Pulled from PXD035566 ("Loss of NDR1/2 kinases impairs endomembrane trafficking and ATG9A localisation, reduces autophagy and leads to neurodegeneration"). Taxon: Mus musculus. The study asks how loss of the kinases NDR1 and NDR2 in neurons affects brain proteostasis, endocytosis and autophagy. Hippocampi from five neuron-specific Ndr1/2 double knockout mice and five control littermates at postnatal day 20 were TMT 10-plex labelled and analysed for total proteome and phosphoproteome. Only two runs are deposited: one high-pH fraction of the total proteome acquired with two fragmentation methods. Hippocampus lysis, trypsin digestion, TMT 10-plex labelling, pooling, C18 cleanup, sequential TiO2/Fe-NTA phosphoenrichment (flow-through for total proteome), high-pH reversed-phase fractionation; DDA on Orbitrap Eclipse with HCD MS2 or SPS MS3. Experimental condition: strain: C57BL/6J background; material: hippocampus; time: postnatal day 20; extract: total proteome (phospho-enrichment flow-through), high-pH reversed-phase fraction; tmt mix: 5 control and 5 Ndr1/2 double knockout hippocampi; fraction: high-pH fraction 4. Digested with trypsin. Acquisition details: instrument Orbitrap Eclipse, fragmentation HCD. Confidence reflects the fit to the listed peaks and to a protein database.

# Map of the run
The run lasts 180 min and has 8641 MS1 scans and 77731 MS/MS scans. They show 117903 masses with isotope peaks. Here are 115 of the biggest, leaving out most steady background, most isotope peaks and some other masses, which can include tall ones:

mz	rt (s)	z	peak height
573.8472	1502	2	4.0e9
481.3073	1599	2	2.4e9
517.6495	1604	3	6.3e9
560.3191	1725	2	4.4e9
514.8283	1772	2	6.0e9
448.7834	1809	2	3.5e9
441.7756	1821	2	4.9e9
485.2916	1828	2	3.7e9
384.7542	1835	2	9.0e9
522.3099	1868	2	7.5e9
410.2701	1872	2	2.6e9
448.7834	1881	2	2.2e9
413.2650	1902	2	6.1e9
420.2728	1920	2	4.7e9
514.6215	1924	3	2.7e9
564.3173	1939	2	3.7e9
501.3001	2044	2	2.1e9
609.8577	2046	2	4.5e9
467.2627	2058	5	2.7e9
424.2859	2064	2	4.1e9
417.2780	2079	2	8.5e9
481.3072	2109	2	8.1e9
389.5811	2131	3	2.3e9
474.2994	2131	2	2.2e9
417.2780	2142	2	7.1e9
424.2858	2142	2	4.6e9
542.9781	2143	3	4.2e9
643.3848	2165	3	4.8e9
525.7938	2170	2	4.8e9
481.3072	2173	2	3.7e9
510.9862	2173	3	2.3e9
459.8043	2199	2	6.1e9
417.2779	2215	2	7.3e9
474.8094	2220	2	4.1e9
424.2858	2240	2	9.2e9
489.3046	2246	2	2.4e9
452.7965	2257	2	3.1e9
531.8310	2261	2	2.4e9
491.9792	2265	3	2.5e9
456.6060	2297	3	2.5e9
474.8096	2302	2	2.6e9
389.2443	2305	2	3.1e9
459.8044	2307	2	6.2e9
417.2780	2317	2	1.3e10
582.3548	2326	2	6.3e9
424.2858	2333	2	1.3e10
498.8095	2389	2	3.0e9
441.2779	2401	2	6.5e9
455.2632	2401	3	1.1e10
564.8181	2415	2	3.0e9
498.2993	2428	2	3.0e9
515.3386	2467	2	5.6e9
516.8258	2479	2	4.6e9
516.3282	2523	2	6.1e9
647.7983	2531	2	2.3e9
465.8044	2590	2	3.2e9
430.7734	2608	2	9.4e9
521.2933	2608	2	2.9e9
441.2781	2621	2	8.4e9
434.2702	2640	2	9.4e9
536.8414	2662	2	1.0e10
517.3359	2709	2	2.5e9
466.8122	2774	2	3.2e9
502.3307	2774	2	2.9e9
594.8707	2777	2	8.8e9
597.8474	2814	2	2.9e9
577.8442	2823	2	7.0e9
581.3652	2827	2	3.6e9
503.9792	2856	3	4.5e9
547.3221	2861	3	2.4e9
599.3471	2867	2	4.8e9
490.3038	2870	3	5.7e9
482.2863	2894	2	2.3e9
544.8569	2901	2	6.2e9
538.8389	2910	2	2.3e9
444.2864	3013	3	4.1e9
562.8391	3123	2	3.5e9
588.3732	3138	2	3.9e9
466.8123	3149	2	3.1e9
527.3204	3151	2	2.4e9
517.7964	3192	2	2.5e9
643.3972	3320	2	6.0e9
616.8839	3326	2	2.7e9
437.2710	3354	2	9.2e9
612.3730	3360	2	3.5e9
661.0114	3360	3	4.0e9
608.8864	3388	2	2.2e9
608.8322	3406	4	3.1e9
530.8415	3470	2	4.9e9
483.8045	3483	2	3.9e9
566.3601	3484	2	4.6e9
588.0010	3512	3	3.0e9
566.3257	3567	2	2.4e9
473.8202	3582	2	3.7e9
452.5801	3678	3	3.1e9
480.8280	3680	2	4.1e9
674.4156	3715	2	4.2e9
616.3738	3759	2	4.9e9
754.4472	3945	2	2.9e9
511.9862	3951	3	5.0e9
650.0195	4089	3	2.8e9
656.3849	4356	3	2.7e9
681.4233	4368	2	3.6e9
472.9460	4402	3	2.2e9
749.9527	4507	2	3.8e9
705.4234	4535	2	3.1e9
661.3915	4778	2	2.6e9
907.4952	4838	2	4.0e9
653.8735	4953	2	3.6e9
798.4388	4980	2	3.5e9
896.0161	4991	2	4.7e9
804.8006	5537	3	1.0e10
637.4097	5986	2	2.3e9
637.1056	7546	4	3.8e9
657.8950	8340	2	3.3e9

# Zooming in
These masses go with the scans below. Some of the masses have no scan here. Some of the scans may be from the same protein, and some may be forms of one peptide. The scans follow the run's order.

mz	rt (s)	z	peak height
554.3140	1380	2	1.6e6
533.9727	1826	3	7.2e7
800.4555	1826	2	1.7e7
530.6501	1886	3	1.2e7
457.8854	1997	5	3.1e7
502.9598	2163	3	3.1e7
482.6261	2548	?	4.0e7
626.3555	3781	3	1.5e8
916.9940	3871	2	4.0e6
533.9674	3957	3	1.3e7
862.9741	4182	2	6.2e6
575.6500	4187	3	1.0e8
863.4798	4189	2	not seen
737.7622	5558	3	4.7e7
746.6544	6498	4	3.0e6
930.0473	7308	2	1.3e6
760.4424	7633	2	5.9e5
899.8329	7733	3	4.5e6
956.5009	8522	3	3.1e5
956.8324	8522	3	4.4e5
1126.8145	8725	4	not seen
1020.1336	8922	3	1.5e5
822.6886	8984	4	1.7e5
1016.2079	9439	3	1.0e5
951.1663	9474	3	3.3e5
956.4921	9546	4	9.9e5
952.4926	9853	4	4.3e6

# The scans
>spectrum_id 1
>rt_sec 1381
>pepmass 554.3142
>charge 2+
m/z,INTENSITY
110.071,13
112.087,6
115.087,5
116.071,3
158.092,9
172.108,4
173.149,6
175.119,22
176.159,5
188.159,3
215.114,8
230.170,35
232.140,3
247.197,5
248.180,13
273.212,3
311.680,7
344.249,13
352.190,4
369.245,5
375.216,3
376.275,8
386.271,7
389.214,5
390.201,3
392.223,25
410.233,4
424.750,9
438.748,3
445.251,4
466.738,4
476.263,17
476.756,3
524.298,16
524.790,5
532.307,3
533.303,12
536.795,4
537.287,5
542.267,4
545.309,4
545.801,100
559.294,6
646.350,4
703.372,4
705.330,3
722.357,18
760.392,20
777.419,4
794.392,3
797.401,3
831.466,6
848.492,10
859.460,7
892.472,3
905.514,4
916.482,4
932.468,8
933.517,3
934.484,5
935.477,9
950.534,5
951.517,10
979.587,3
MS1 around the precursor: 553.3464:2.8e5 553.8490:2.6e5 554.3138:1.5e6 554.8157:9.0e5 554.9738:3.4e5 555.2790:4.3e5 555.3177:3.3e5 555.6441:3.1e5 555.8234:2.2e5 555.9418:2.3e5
Peak annotations:
ion	m/z
y1	175.12
y2	232.14
y5	445.25
y6	559.29
y7	722.36
b1	386.27
b5	777.42
b5++	389.21
b6++	438.75
b7	933.52
y1-NH3	158.09
y2-NH3	215.11
y6-NH3	542.27
y7-NH3	705.33
b2-NH3	532.31
b3-NH3	646.35
b4-NH3	703.37
b4-NH3++	352.19
b5-NH3	760.39
b6-NH3	859.46
b7-NH3	916.48
a7	905.51
precursor-H2O++	545.31
precursor-NH3++	545.80
imm R-NH3	112.09
whole tag	230.17
Peptide call: [TMT6plex]-RYNGGVGR (very high, 99%)
Source protein: Large ribosomal subunit protein uL22 (Rpl17, Q9CPR4)

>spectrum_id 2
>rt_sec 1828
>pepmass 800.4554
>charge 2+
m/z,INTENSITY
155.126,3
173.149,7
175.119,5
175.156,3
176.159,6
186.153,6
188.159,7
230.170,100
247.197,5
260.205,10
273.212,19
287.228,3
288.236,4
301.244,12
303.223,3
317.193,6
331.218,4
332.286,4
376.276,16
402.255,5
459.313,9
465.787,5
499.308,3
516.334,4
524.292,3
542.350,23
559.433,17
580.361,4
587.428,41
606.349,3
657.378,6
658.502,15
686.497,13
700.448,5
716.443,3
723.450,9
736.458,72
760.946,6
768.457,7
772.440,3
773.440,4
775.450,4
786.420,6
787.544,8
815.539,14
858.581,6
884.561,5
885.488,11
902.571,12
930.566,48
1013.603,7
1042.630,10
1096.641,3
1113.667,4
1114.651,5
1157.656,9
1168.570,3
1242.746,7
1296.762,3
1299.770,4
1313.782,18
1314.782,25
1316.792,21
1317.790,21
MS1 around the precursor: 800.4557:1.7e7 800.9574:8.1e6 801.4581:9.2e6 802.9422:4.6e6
Peak annotations:
ion	m/z
y1	376.28
b1	587.43
b2	686.50
b3	815.54
b4	930.57
b4++	465.79
y2-CH4SO	459.31
y3-CH4SO	606.35
b5-CH4SO	1013.60
a1	559.43
a2	658.50
a3	787.54
a4	902.57
precursor-CH4SO++	768.46
whole tag	230.17
Peptide call: [TMT6plex]-K[TMT6plex]VEDM[Oxidation]M[Oxidation]K[TMT6plex] (very high, 98%)
Source protein: Elongation factor 2 (Eef2, P58252)

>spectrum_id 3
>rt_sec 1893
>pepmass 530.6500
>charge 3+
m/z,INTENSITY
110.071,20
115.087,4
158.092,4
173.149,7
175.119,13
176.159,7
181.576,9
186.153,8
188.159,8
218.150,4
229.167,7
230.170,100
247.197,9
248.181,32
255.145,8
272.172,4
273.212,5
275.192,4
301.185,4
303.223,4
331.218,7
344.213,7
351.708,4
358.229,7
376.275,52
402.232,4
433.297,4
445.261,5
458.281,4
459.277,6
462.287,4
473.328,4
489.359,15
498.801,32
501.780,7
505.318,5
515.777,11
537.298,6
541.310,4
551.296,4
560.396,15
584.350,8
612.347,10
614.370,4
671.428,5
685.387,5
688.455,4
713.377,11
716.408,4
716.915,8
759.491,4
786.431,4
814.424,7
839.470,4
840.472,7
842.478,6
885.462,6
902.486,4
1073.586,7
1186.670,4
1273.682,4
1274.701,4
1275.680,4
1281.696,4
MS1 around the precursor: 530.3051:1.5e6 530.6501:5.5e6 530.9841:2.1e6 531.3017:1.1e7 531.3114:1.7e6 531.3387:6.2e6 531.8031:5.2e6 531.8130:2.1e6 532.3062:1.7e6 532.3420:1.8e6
Peak annotations:
ion	m/z
y1	376.28
y2	489.36
y3	560.40
y4	688.46
y5	759.49
b1	344.21
b2	445.26
b3++	301.19
b6	902.49
b7++	515.78
b8++	551.30
y4-NH3	671.43
b4-NH3	713.38
b5-NH3	814.42
b6-NH3	885.46
whole tag	230.17
Peptide call: [TMT6plex]-NTRETAQAIK[TMT6plex] (very high, 99%)
Source protein: Large ribosomal subunit protein uL22 (Rpl17, Q9CPR4)

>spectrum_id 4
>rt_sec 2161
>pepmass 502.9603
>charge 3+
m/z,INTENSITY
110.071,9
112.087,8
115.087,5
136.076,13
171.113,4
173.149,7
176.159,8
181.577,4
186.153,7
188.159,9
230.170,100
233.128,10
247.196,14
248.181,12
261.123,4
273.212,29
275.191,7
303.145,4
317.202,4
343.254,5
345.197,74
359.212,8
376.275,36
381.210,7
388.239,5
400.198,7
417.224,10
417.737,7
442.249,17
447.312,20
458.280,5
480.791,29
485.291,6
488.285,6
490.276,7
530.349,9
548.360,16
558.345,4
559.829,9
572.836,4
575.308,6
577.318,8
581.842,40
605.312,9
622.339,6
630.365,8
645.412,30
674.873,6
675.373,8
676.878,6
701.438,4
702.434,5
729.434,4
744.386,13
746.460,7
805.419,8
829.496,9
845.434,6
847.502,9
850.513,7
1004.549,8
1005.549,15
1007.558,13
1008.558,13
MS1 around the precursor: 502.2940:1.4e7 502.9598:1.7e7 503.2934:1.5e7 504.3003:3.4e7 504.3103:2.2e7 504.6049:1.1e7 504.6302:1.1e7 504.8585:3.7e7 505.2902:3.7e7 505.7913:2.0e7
Peak annotations:
ion	m/z
y1	376.28
y2	447.31
y3	548.36
y4	645.41
y5	746.46
y8++	581.84
b1	345.20
b2	442.25
b3	605.31
b4++	381.21
y3-H2O	530.35
y5-NH3	729.43
y8-H2O++	572.84
b4-NH3	744.39
b5-NH3	845.43
a1	317.20
a3	577.32
int(PYR)	417.22
imm R-NH3	112.09
imm Y	136.08
whole tag	230.17
Peptide call: [TMT6plex]-DPYRTPTAK[TMT6plex] (very high, 99%)
Source protein: Mitochondrial import inner membrane translocase subunit Tim22 (Timm22, Q9CQ85)

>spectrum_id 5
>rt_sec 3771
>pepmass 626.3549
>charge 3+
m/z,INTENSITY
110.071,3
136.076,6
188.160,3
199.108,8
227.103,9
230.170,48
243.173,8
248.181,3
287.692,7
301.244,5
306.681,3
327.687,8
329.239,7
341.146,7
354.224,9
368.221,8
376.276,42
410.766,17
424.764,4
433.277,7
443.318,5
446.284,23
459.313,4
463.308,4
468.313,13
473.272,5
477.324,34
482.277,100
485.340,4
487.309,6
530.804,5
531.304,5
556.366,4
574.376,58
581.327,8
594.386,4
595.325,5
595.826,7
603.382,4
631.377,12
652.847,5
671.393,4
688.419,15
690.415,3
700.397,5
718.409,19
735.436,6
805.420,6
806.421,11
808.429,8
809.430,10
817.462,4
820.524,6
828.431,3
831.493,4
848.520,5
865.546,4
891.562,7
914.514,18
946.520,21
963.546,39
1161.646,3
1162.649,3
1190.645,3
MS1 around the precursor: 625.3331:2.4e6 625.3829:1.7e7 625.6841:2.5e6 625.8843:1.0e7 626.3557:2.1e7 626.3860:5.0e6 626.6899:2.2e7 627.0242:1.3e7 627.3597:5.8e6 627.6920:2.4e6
Peak annotations:
ion	m/z
y1	376.28
y2	477.32
y3	574.38
y3++	287.69
y4	688.42
y5	817.46
y6	914.51
b1	329.24
b2	485.34
b2++	243.17
b4	735.44
b4++	368.22
b5	848.52
b5++	424.76
b6	963.55
b6++	482.28
b7++	530.80
b8++	595.33
y2-H2O	459.31
y3-H2O	556.37
y4-NH3	671.39
b2-NH3	468.31
b3-NH3	631.38
b4-NH3	718.41
b5-NH3	831.49
b6-NH3	946.52
b6-H2O++	473.27
a1	301.24
a5	820.52
int(PT)	199.11
int(PE)	227.10
int(PEN)	341.15
imm Y	136.08
whole tag	230.17
b7++ 13C	531.30
b8++ 13C	595.83
Peptide call: [TMT6plex]-VRYSLDPENPTK[TMT6plex] (very high, 99%)
Source protein: Large ribosomal subunit protein uL22 (Rpl17, Q9CPR4)

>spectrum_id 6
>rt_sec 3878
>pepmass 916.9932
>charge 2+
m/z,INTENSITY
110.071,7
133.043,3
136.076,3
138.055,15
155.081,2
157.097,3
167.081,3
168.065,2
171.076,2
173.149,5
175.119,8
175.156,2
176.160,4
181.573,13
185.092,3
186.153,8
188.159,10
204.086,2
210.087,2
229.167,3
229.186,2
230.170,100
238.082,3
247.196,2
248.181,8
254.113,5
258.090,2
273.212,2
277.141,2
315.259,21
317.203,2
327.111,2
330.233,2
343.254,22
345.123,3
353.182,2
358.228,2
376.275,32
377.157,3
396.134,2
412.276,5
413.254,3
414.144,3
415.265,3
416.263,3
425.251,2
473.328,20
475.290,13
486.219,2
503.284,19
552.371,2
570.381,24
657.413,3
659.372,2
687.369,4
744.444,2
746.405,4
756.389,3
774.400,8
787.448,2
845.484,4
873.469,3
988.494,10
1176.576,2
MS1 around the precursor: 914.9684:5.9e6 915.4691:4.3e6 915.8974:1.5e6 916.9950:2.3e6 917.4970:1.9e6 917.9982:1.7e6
Peak annotations:
ion	m/z
y1	376.28
y2	473.33
y3	570.38
y4	657.41
y5	744.44
b1	343.25
b2	503.28
b4	687.37
b5	774.40
b6	873.47
b7	988.49
b9	1176.58
y3-H2O	552.37
b5-H2O	756.39
a1	315.26
a2	475.29
a4	659.37
a5	746.41
int(PS-CO)	157.10
int(PS-H2O)	167.08
int(PS)	185.09
int(C[Carbamidomethyl]P)	258.09
int(C[Carbamidomethyl]PS-H2O)	327.11
int(C[Carbamidomethyl]PS)	345.12
int(PSSVD)	486.22
imm C(cam)	133.04
whole tag	230.17
Peptide call: [TMT6plex]-LC[Carbamidomethyl]PSSVDTSSPPK[TMT6plex] (very high, 99%)
Source protein: Kinase non-catalytic C-lobe domain-containing protein 1 (Kndc1, Q0KK55)

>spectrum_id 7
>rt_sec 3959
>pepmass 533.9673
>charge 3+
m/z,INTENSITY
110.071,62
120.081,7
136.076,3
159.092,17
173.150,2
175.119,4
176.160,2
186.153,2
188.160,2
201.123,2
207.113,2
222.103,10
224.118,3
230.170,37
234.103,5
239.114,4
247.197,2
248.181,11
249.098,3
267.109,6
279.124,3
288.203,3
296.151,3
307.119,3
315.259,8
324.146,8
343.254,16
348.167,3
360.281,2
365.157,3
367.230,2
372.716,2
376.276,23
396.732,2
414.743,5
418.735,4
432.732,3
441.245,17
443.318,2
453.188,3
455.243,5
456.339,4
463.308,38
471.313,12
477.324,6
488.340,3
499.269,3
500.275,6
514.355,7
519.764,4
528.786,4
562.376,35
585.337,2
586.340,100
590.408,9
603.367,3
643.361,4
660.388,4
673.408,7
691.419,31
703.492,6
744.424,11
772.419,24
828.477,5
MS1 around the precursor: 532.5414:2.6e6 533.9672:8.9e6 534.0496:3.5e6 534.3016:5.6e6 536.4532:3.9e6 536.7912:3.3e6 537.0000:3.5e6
Peak annotations:
ion	m/z
y1	376.28
y2	463.31
y3	562.38
y4	691.42
y5	828.48
y5++	414.74
b1	343.25
b2	471.31
b3	586.34
b4	772.42
b5++	455.24
b6++	519.76
y4-H2O	673.41
y6-NH3++	499.27
a1	315.26
a2	443.32
a4	744.42
int(HE-CO)	239.11
int(HE-H2O)	249.10
int(HE)	267.11
int(WH-CO)	296.15
int(WH)	324.15
int(WHE)	453.19
imm H	110.07
imm W	159.09
whole tag	230.17
Peptide call: [TMT6plex]-LQDWHEVSK[TMT6plex] (very high, 99%)
Source protein: Tubulin-specific chaperone cofactor E-like protein (Tbcel, Q8C5W3)

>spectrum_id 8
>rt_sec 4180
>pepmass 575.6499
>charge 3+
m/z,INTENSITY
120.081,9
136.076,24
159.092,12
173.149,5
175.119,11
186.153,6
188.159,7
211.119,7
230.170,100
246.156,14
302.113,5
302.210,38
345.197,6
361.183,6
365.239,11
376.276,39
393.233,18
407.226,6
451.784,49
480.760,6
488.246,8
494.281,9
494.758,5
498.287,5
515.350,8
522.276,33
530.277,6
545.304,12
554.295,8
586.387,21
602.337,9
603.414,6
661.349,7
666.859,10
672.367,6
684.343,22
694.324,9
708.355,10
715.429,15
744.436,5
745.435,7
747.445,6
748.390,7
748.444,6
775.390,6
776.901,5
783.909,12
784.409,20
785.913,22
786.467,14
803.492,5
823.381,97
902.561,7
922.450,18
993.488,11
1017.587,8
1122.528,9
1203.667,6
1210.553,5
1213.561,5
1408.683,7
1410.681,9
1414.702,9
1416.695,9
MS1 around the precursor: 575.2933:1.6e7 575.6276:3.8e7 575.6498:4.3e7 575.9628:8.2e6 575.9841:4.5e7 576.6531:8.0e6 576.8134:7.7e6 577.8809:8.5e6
Peak annotations:
ion	m/z
y1	376.28
y3	603.41
y3++	302.21
y5	803.49
y6	902.56
y6++	451.78
y7	1017.59
y8	1203.67
y8++	602.34
y9++	666.86
b1	393.23
b2	522.28
b3	708.36
b4	823.38
b5	922.45
b6	993.49
b7	1122.53
y2-NH3	515.35
y3-NH3	586.39
y4-NH3	715.43
y5-NH3	786.47
a1	365.24
a2	494.28
int(WD)	302.11
imm Y	136.08
imm W	159.09
whole tag	230.17
Peptide call: [TMT6plex]-YEWDVAEARK[TMT6plex] (very high, 99%)
Source protein: Elongation factor 2 (Eef2, P58252)

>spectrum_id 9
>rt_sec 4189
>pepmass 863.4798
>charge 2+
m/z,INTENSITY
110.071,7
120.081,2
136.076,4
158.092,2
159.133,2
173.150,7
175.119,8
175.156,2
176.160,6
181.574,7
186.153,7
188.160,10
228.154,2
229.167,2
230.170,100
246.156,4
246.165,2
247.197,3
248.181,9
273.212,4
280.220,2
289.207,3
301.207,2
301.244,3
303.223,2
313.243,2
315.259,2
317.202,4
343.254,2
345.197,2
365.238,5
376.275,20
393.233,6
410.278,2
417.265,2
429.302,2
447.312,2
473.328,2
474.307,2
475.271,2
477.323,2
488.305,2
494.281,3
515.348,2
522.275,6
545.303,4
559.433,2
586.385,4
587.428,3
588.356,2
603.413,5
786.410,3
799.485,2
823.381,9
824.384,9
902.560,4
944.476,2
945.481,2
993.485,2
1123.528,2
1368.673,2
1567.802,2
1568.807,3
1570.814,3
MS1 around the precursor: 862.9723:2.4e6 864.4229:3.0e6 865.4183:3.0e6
Peak annotations:
ion	m/z
y1	376.28
y3	603.41
y6	902.56
b1	393.23
b2	522.28
b4	823.38
b6	993.49
y2-NH3	515.35
y3-NH3	586.39
a1	365.24
a2	494.28
imm Y	136.08
whole tag	230.17
b4 13C	824.38
Peptide call: [TMT6plex]-YEWDVAEARK[TMT6plex] picked at isotope +1 (high, 90%)
Source protein: Elongation factor 2 (Eef2, P58252)

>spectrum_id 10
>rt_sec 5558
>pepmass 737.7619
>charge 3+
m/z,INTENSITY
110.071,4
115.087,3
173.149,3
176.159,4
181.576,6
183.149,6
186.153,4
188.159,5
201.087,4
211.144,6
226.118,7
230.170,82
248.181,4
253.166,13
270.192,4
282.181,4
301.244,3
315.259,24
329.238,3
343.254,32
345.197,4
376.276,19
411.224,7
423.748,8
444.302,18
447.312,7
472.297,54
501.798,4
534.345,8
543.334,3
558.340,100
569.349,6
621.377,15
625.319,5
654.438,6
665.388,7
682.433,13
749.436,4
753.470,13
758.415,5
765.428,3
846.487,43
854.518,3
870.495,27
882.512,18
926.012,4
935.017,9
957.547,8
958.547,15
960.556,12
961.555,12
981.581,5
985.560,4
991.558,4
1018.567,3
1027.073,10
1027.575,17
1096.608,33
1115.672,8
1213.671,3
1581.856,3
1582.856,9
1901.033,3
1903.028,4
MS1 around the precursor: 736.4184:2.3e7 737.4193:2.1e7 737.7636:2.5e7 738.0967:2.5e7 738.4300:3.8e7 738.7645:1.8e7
Peak annotations:
ion	m/z
y1	376.28
y2	447.31
y3	534.35
y4	621.38
y5	749.44
y6	846.49
y6++	423.75
y7++	501.80
y8	1115.67
y8++	558.34
y10++	665.39
y12++	765.43
y14++	870.50
y15++	935.02
b1	343.25
b2	472.30
b3	569.35
b4	682.43
b5	753.47
b6	882.51
b7	981.58
b8	1096.61
y7-NH3	985.56
y9-NH3	1213.67
y15-H2O++	926.01
a1	315.26
a2	444.30
a4	654.44
a6	854.52
int(PL-CO)	183.15
int(AE)	201.09
int(PL)	211.14
int(PQ)	226.12
int(LR)	270.19
int(PLA)	282.18
int(EPLA)	411.22
int(PLAEVD)	625.32
whole tag	230.17
Peptide call: [TMT6plex]-LEPLAEVDLRPQSSAK[TMT6plex] (very high, 99%)
Source protein: Tubulin-specific chaperone cofactor E-like protein (Tbcel, Q8C5W3)

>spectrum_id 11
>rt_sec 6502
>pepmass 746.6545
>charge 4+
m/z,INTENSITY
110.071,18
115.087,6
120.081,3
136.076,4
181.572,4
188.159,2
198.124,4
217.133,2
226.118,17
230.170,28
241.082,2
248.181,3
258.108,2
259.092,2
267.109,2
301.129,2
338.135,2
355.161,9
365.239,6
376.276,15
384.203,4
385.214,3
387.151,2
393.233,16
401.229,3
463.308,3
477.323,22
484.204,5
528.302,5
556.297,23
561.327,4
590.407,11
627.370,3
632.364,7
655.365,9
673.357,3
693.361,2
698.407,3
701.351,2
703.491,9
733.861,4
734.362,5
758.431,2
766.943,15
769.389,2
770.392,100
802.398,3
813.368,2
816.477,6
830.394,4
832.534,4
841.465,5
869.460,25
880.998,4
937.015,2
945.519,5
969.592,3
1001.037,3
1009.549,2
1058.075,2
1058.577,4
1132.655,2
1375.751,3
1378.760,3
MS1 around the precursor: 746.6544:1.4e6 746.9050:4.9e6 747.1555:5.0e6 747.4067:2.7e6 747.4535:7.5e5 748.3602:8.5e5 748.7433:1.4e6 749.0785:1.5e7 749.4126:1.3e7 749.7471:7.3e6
Peak annotations:
ion	m/z
y1	376.28
y2	477.32
y3	590.41
y4	703.49
y5	832.53
y6	969.59
y7	1132.66
y10++	766.94
y11++	816.48
y12++	881.00
y13++	945.52
y14++	1009.55
y15++	1058.08
b1	393.23
b2	556.30
b3	655.37
b4	770.39
b5	869.46
y10-NH3++	758.43
y13-NH3++	937.02
y14-NH3++	1001.04
a1	365.24
a2	528.30
a3	627.37
a5	841.47
int(PQ-CO)	198.12
int(PQ)	226.12
int(EE-H2O)	241.08
int(QE)	258.11
int(EE)	259.09
int(HE)	267.11
int(YH)	301.13
int(PQE)	355.16
int(QEE)	387.15
int(PFR)	401.23
int(PQEE)	484.20
int(PFRYH)	701.35
int(PFRYHE)	830.39
imm H	110.07
imm F	120.08
imm Y	136.08
whole tag	230.17
y15++ 13C	1058.58
Peptide call: [TMT6plex]-YYVDVPQEEVPFRYHELITK[TMT6plex] (very high, 99%)
Source protein: Tubulin-specific chaperone cofactor E-like protein (Tbcel, Q8C5W3)

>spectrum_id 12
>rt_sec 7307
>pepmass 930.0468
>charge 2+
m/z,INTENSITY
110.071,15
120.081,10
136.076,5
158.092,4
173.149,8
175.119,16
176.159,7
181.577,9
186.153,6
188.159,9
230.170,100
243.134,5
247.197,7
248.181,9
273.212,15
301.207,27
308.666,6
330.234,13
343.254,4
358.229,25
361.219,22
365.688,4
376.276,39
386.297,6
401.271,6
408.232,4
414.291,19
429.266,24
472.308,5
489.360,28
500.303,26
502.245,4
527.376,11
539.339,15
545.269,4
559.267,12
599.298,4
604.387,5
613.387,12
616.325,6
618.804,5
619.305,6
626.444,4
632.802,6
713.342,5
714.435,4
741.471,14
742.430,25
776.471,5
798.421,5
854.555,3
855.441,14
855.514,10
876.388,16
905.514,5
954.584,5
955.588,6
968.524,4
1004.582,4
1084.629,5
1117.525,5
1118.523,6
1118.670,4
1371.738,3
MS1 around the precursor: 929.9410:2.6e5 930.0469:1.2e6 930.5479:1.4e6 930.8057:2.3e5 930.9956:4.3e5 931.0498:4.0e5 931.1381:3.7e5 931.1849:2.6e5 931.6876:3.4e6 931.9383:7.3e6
Peak annotations:
ion	m/z
y1	376.28
y2	489.36
y3	604.39
y5	776.47
y6	905.51
y7	1004.58
b1	358.23
b2	429.27
b3	500.30
b4	613.39
b5	742.43
b6	855.51
b7	954.58
a1	330.23
a2	401.27
a3	472.31
a5	714.44
whole tag	230.17
Peptide call: [TMT6plex]-QAALELVEATDLK[TMT6plex] (very high, 99%)
Source protein: Kinase non-catalytic C-lobe domain-containing protein 1 (Kndc1, Q0KK55)
Further peaks fit a co-eluting peptide: [TMT6plex]-AILVDLEPGTM[Oxidation]DSVR [z=2] - y1 175.12, y3 361.22, b2 414.29, b3 527.38, b4 626.44, b5 741.47, b6 854.56

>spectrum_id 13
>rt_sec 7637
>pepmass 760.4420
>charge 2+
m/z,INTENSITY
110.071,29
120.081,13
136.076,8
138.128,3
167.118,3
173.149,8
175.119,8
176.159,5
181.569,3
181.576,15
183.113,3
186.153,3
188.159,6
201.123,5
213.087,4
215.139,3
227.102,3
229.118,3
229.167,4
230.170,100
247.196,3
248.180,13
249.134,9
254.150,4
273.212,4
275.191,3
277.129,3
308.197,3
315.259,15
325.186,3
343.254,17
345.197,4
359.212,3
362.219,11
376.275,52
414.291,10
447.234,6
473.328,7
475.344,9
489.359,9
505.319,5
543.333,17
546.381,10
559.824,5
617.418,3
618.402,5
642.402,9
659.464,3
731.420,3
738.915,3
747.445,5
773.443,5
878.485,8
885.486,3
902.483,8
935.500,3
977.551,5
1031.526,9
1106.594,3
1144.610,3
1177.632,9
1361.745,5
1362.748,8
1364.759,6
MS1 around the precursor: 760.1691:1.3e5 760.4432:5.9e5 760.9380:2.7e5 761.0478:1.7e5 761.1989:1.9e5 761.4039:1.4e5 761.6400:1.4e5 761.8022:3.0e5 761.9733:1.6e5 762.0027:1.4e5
Peak annotations:
ion	m/z
y1	376.28
y2	489.36
y3	618.40
y4	747.45
y5	878.49
y6	977.55
y7	1106.59
y8	1177.63
b1	343.25
b2	414.29
b3	543.33
b4	642.40
b5	773.44
b6	902.48
b7	1031.53
b8	1144.61
a1	315.26
whole tag	230.17
Peptide call: [TMT6plex]-IAEVMEELK[TMT6plex] (very high, 99%)
Source protein: Kinase non-catalytic C-lobe domain-containing protein 1 (Kndc1, Q0KK55)

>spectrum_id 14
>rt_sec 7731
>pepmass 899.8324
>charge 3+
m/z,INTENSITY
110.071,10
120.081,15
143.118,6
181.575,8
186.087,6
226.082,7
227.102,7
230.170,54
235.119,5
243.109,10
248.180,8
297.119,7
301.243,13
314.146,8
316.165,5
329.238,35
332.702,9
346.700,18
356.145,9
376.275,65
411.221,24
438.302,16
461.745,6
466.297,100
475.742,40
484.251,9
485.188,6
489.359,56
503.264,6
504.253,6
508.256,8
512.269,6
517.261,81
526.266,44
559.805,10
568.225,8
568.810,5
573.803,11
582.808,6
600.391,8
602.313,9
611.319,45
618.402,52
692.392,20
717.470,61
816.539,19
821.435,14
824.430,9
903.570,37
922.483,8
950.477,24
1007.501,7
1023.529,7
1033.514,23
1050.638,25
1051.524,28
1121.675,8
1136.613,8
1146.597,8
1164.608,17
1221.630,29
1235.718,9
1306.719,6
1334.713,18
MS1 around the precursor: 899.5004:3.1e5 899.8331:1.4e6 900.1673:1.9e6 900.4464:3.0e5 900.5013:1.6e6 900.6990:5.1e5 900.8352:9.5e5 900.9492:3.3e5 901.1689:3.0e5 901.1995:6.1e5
Peak annotations:
ion	m/z
y1	376.28
y2	489.36
y3	618.40
y4	717.47
y5	816.54
y6	903.57
y7	1050.64
y8	1121.68
y9	1235.72
b1	329.24
b2	466.30
b4	692.39
b4++	346.70
b5	821.44
b5++	411.22
b6	950.48
b6++	475.74
b7	1051.52
b7++	526.27
b8	1164.61
b8++	582.81
b9	1221.63
b9++	611.32
b10	1334.71
b13++	824.43
y3-H2O	600.39
b7-H2O	1033.51
b7-H2O++	517.26
b8-H2O	1146.60
b8-H2O++	573.80
b9-H2O++	602.31
a1	301.24
a2	438.30
a6	922.48
a7	1023.53
a8	1136.61
a10	1306.72
int(NA)	186.09
int(PE)	227.10
int(HP)	235.12
int(QN)	243.11
int(QNA)	314.15
int(PEE)	356.15
int(PEEE)	485.19
imm H	110.07
imm F	120.08
whole tag	230.17
Peptide call: [TMT6plex]-VHPEEETIGLQNAFSVVELK[TMT6plex] (very high, 99%)
Source protein: Kinase non-catalytic C-lobe domain-containing protein 1 (Kndc1, Q0KK55)

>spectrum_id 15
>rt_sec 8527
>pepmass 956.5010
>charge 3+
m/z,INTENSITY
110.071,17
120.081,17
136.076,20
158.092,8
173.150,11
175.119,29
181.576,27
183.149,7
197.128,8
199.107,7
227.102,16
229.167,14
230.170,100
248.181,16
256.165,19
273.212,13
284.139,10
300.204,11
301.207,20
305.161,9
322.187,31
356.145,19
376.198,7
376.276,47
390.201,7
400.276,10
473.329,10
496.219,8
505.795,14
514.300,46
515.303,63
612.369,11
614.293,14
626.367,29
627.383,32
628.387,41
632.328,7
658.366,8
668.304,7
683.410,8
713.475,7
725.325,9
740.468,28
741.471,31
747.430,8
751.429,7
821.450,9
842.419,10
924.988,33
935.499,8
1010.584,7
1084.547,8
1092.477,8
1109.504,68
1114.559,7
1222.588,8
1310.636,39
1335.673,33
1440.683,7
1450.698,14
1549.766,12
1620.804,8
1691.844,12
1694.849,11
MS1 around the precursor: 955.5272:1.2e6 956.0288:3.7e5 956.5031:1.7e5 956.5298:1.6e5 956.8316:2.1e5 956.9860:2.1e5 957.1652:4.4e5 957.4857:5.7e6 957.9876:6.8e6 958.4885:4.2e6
Peak annotations:
ion	m/z
y1	175.12
y6	842.42
y8	1084.55
y10	1310.64
b9++	658.37
y1-NH3	158.09
b7-CH4SO	1010.58
imm F	120.08
imm Y	136.08
whole tag	230.17
Peptide call: [TMT6plex]-M[Oxidation]DRALLELQLEPEELYQTFQR (low, 45%); else [TMT6plex]-M[Oxidation]DRALLELQLEPEEIYQTFQR (low, 45%)
Source protein: Elongation factor 2 (Eef2, P58252)
Further peaks fit a co-eluting peptide: [TMT6plex]-AVDLIPWM[Oxidation]EYEFR [z=2] - y2 322.19, b2 400.28, b3 515.30, y4 614.29, b4 628.39, b5 741.47

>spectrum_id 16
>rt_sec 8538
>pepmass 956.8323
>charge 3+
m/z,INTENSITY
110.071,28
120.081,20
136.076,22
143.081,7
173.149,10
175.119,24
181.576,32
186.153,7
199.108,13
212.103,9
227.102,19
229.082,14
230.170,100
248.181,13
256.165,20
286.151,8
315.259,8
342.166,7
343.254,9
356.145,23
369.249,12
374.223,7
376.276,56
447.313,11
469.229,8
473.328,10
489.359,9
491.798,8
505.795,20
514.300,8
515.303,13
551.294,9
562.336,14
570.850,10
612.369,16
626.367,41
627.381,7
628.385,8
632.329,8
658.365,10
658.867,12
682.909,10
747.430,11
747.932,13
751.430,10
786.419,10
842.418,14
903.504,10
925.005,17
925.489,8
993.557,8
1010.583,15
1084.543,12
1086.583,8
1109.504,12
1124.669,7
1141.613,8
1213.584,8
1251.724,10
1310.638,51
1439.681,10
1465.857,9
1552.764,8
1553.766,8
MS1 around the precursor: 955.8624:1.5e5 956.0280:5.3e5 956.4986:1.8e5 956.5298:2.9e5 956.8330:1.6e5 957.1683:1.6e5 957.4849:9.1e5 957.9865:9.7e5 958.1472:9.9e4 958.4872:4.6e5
Peak annotations:
ion	m/z
y1	175.12
y4	551.29
y6	842.42
y8	1084.54
y9	1213.58
y10	1310.64
y11	1439.68
y12	1552.76
b9++	658.37
y2-NH3	286.15
b7-CH4SO	1010.58
b9-CH4SO	1251.72
int(EPE)	356.15
int(LEPE)	469.23
imm F	120.08
imm Y	136.08
whole tag	230.17
b9++ 13C	658.87
y12 13C	1553.77
Peptide call: [TMT6plex]-M[Oxidation]DRALLELQLEPEELYQTFQR picked at isotope +1 (low, 45%); else [TMT6plex]-M[Oxidation]DRALLELQLEPEEIYQTFQR picked at isotope +1 (low, 45%)
Source protein: Elongation factor 2 (Eef2, P58252)

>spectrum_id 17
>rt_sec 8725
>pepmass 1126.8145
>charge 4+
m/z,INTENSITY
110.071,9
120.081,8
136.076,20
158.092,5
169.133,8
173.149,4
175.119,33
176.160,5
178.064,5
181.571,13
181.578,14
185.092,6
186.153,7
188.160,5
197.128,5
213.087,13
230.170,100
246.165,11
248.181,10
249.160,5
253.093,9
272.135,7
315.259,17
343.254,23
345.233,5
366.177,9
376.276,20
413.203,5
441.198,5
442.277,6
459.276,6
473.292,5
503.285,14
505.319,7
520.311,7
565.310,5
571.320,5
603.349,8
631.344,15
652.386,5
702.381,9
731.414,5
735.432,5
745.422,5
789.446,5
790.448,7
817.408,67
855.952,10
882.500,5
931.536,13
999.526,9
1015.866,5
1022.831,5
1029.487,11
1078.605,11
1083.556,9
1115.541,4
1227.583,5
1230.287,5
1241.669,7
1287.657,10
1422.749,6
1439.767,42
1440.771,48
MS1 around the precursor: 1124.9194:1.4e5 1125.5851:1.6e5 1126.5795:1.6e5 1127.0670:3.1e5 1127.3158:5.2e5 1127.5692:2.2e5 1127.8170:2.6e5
Peak annotations:
ion	m/z
y1	175.12
y4	565.31
y8	931.54
y9	1078.61
y10	1241.67
y12	1439.77
y14++	855.95
y24+++	1015.87
b1	343.25
b2	503.29
b3	631.34
b4	702.38
b5	817.41
b7	1029.49
y1-NH3	158.09
y12-NH3	1422.75
a1	315.26
a3	603.35
int(PV-CO)	169.13
int(DP-CO)	185.09
int(PV)	197.13
int(DP)	213.09
int(DR)	272.14
int(DPDL)	441.20
int(DK[TMT6plex])	473.29
imm F	120.08
imm Y	136.08
whole tag	230.17
y12 13C	1440.77
Peptide call: [TMT6plex]-LC[Carbamidomethyl]QADPDLDSDK[TMT6plex]DETGAYLIDRDPTYFGPVLNYLR (high, 90%)
Source protein: BTB/POZ domain-containing protein KCTD5 (Kctd5, Q8VC57)

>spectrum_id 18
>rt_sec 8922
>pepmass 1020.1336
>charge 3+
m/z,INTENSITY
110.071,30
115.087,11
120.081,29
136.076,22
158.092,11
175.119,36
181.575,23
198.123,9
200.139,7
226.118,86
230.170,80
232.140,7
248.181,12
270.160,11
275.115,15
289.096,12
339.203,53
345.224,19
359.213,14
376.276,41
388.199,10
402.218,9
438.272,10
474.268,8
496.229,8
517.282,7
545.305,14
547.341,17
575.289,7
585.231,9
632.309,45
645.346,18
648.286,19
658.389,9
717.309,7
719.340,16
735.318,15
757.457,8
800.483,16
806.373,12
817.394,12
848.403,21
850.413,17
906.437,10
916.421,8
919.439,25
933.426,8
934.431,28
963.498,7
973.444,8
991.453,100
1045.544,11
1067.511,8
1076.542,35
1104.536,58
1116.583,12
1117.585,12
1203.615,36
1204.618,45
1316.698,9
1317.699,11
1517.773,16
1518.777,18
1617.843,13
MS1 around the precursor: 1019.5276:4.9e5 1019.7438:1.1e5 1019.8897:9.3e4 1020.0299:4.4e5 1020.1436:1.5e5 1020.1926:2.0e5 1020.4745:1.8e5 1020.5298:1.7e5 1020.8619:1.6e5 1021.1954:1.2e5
Peak annotations: nothing assigned
Peptide call: unidentified

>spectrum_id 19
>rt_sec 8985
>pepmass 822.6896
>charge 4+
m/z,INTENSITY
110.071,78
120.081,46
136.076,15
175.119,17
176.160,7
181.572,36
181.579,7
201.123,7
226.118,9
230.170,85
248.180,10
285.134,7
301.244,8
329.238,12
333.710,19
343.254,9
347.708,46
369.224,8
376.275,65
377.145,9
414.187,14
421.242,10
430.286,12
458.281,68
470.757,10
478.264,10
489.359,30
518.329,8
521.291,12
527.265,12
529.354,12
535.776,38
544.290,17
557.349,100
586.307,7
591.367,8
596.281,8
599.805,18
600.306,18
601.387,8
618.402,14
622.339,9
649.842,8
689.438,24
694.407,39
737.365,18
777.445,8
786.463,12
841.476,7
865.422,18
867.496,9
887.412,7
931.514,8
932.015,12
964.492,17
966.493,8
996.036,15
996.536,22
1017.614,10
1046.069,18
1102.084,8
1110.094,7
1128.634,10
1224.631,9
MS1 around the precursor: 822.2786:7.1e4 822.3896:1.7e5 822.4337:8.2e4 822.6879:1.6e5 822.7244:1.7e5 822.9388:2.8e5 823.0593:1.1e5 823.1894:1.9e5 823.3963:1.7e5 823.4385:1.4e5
Peak annotations:
ion	m/z
y1	376.28
y2	489.36
y3	618.40
y4	689.44
y7	1017.61
y14++	931.51
y15++	996.04
b1	329.24
b2	458.28
b3	557.35
b4	694.41
b4++	347.71
b5	841.48
b5++	421.24
b6++	478.26
b7++	535.78
b8++	599.81
b13++	887.41
b7-NH3++	527.27
a1	301.24
a2	430.29
a3	529.35
int(SI)	201.12
int(HF)	285.13
int(FND)	377.15
imm H	110.07
imm F	120.08
whole tag	230.17
b8++ 13C	600.31
y14++ 13C	932.02
y15++ 13C	996.54
Peptide call: [TMT6plex]-VEVHFNDQVEEMSIRLDQTVAELK[TMT6plex] (very high, 99%)
Source protein: Tubulin-specific chaperone cofactor E-like protein (Tbcel, Q8C5W3)

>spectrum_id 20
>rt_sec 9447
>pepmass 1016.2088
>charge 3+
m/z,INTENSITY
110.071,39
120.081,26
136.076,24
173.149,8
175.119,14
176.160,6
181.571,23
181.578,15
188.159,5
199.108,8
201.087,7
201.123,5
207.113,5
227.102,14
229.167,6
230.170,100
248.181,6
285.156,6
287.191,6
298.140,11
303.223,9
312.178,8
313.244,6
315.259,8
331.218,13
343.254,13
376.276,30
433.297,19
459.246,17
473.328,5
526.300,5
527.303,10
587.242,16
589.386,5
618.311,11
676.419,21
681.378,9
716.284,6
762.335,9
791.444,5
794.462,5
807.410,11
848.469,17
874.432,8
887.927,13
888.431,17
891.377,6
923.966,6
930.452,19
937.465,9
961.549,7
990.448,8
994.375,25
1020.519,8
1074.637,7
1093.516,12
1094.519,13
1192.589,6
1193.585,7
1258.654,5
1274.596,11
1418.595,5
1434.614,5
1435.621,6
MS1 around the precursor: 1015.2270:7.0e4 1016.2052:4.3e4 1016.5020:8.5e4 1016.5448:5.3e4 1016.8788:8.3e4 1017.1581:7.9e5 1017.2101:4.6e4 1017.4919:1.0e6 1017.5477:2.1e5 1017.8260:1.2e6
Peak annotations:
ion	m/z
y1	376.28
y2	433.30
y4	589.39
y5	676.42
y6	791.44
y7	848.47
y8	961.55
y9	1074.64
b2	201.09
b5	587.24
b6	716.28
b8	994.38
b12++	887.93
b13++	937.47
imm F	120.08
imm Y	136.08
whole tag	230.17
b12++ 13C	888.43
Peptide call: [Acetyl]-GTRDDEYDYLFK[TMT6plex]VVLIGDSGVGK[TMT6plex] (very high, 99%)
Source protein: Ras-related protein Rab-11B (Rab11b, P46638) (or a close relative)

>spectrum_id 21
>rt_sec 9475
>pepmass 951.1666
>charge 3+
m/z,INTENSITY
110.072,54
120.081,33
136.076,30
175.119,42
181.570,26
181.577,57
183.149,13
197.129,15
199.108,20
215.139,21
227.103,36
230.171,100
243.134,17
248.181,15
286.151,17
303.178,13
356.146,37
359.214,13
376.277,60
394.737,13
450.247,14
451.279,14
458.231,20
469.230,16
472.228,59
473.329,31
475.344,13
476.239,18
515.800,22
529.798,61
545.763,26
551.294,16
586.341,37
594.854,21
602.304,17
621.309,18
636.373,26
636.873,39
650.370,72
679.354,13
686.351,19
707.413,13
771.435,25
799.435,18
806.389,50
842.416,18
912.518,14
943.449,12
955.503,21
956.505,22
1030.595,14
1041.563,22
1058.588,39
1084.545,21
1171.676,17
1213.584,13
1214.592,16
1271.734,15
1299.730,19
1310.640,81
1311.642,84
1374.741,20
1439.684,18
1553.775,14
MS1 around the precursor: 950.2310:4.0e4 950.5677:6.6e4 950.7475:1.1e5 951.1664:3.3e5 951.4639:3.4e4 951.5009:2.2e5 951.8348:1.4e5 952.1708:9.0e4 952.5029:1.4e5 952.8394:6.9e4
Peak annotations:
ion	m/z
y1	175.12
y2	303.18
y3	450.25
y4	551.29
y5	679.35
y6	842.42
y7	955.50
y8	1084.55
y9	1213.58
y10	1310.64
y11	1439.68
b2	476.24
b7	1058.59
b7++	529.80
b8	1171.68
b8++	586.34
b9	1299.73
b9++	650.37
b11++	771.44
y2-NH3	286.15
b2-H2O	458.23
b4-NH3	686.35
b5-NH3	799.44
b6-NH3	912.52
b7-NH3	1041.56
a7	1030.60
a9	1271.73
int(EP-CO)	199.11
int(LE-CO)	215.14
int(EP)	227.10
int(LE)	243.13
int(EPE)	356.15
int(LEPE)	469.23
imm F	120.08
imm Y	136.08
whole tag	230.17
y7 13C	956.51
y9 13C	1214.59
y10 13C	1311.64
Peptide call: [TMT6plex]-MDRALLELQLEPEELYQTFQR (low, 50%); else [TMT6plex]-MDRALLELQLEPEEIYQTFQR (low, 50%)
Source protein: Elongation factor 2 (Eef2, P58252)

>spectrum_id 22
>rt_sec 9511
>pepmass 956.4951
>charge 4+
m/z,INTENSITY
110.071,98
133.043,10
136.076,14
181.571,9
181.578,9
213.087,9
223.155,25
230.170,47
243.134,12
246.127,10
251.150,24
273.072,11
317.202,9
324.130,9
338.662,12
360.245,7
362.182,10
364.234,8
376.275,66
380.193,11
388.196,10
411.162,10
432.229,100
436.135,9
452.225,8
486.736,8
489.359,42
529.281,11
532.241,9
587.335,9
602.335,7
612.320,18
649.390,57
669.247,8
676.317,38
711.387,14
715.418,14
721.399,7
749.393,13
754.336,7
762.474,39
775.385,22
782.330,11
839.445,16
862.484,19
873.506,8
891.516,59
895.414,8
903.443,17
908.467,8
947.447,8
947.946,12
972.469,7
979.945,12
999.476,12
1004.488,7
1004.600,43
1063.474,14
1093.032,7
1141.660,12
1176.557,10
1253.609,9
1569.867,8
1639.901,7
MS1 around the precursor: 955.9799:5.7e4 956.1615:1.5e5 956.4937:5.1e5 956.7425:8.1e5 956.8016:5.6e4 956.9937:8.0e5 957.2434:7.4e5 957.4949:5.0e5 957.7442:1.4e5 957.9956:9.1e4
Peak annotations:
ion	m/z
y1	376.28
y2	489.36
y3	649.39
y4	762.47
y5	891.52
y6	1004.60
y7	1141.66
y13	1639.90
b1	317.20
b2	432.23
b3	529.28
b4	676.32
b5	775.39
b6	903.44
b7	1063.47
b8	1176.56
y5-H2O	873.51
b4-CH4SO	612.32
b5-CH4SO	711.39
b6-CH4SO	839.45
b7-CH4SO	999.48
int(DP)	213.09
int(HI-CO)	223.16
int(IE)	243.13
int(HI)	251.15
int(GEH)	324.13
int(EHI-H2O)	362.18
int(HII)	364.23
int(EHI)	380.19
int(SGEH)	411.16
imm H	110.07
imm C(cam)	133.04
whole tag	230.17
Peptide call: [TMT6plex]-SDPM[Oxidation]VQC[Carbamidomethyl]IIEESGEHIIAGAGELHLEIC[Carbamidomethyl]LK[TMT6plex] (very high, 99%)
Source protein: Elongation factor 2 (Eef2, P58252)

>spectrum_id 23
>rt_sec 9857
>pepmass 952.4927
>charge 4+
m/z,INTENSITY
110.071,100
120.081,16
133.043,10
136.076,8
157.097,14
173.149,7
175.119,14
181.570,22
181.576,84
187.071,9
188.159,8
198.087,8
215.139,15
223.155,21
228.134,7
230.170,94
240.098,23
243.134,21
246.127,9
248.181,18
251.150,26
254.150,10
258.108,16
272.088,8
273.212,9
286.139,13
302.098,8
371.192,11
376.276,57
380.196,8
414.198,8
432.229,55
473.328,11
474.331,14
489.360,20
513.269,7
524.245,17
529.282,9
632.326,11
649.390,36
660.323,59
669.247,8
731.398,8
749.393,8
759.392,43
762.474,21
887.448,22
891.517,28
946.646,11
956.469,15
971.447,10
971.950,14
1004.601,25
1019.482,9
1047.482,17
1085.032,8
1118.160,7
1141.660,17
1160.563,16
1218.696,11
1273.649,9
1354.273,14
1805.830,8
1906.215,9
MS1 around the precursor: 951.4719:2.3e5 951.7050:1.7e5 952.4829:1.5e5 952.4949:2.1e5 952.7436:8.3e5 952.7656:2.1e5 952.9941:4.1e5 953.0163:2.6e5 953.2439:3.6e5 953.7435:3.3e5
Relative to scan 22, this peptide measures about 16.01 Da lighter. The peaks in common include that scan's b3, y1, y2, y3, y4, y5, y6 and y7. Moved by the same mass: that scan's b4 to 660.32, b5 to 759.39, b6 to 887.45, b7 to 1047.48, b8 to 1160.56.
Peak annotations:
ion	m/z
y1	376.28
y2	489.36
y3	649.39
y4	762.47
y5	891.52
y6	1004.60
y7	1141.66
b2	432.23
b3	529.28
b4	660.32
b5	759.39
b6	887.45
b7	1047.48
b8	1160.56
b9	1273.65
b15++	971.45
b16-NH3++	1019.48
a4	632.33
a5	731.40
int(GE)	187.07
int(IE-CO)	215.14
int(HI-CO)	223.16
int(VQ)	228.13
int(AGE-H2O)	240.10
int(IE)	243.13
int(HI)	251.15
int(AGE)	258.11
int(AGEL)	371.19
int(EHI)	380.20
imm H	110.07
imm C(cam)	133.04
whole tag	230.17
b15++ 13C	971.95
Peptide call: [TMT6plex]-SDPMVQC[Carbamidomethyl]IIEESGEHIIAGAGELHLEIC[Carbamidomethyl]LK[TMT6plex] (very high, 99%)
Source protein: Elongation factor 2 (Eef2, P58252)

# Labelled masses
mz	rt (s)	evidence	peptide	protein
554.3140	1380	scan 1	[TMT6plex]-RYNGGVGR	Rpl17
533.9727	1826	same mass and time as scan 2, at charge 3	[TMT6plex]-K[TMT6plex]VEDM[Oxidation]M[Oxidation]K[TMT6plex]	Eef2
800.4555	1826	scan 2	[TMT6plex]-K[TMT6plex]VEDM[Oxidation]M[Oxidation]K[TMT6plex]	Eef2
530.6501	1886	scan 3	[TMT6plex]-NTRETAQAIK[TMT6plex]	Rpl17
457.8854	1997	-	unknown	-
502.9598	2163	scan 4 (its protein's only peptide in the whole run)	[TMT6plex]-DPYRTPTAK[TMT6plex]	Timm22 (rests on one peptide)
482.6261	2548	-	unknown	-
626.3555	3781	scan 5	[TMT6plex]-VRYSLDPENPTK[TMT6plex]	Rpl17
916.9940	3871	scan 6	[TMT6plex]-LC[Carbamidomethyl]PSSVDTSSPPK[TMT6plex]	Kndc1
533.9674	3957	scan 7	[TMT6plex]-LQDWHEVSK[TMT6plex]	Tbcel
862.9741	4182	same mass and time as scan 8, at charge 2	[TMT6plex]-YEWDVAEARK[TMT6plex]	Eef2
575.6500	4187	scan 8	[TMT6plex]-YEWDVAEARK[TMT6plex]	Eef2
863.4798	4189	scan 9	[TMT6plex]-YEWDVAEARK[TMT6plex] picked at isotope +1	Eef2
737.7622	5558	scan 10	[TMT6plex]-LEPLAEVDLRPQSSAK[TMT6plex]	Tbcel
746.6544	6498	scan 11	[TMT6plex]-YYVDVPQEEVPFRYHELITK[TMT6plex]	Tbcel
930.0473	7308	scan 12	[TMT6plex]-QAALELVEATDLK[TMT6plex]	Kndc1
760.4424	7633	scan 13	[TMT6plex]-IAEVMEELK[TMT6plex]	Kndc1
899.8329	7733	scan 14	[TMT6plex]-VHPEEETIGLQNAFSVVELK[TMT6plex]	Kndc1
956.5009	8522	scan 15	[TMT6plex]-M[Oxidation]DRALLELQLEPEELYQTFQR (I or L uncertain)	Eef2
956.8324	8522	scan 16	[TMT6plex]-M[Oxidation]DRALLELQLEPEELYQTFQR picked at isotope +1 (I or L uncertain)	Eef2
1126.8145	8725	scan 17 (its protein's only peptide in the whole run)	[TMT6plex]-LC[Carbamidomethyl]QADPDLDSDK[TMT6plex]DETGAYLIDRDPTYFGPVLNYLR	Kctd5 (rests on one peptide)
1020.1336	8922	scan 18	unknown	-
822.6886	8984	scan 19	[TMT6plex]-VEVHFNDQVEEMSIRLDQTVAELK[TMT6plex]	Tbcel
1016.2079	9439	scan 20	[Acetyl]-GTRDDEYDYLFK[TMT6plex]VVLIGDSGVGK[TMT6plex]	Rab11b (or a close relative)
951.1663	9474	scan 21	[TMT6plex]-MDRALLELQLEPEELYQTFQR (I or L uncertain)	Eef2
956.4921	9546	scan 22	[TMT6plex]-SDPM[Oxidation]VQC[Carbamidomethyl]IIEESGEHIIAGAGELHLEIC[Carbamidomethyl]LK[TMT6plex]	Eef2
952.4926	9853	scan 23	[TMT6plex]-SDPMVQC[Carbamidomethyl]IIEESGEHIIAGAGELHLEIC[Carbamidomethyl]LK[TMT6plex]	Eef2

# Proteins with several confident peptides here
- Scans 1, 3 and 5: 3 peptides of Large ribosomal subunit protein uL22 (Rpl17, Q9CPR4). These scans cover residues 2-13, 28-37 and 62-69 of its 184 residues.
- Scans 2, 8, 9, 15, 16, 21, 22 and 23: 4 peptides of Elongation factor 2 (Eef2, P58252). These scans cover residues 160-180, 252-258, 530-559 and 639-648 of its 858 residues.
- Scans 6, 12, 13 and 14: 4 peptides of Kinase non-catalytic C-lobe domain-containing protein 1 (Kndc1, Q0KK55). These scans cover residues 617-636, 730-742, 861-873 and 1602-1610 of its 1742 residues.
- Scans 7, 10, 11 and 19: 4 peptides of Tubulin-specific chaperone cofactor E-like protein (Tbcel, Q8C5W3). These scans cover residues 86-94, 307-326 and 330-369 of its 424 residues.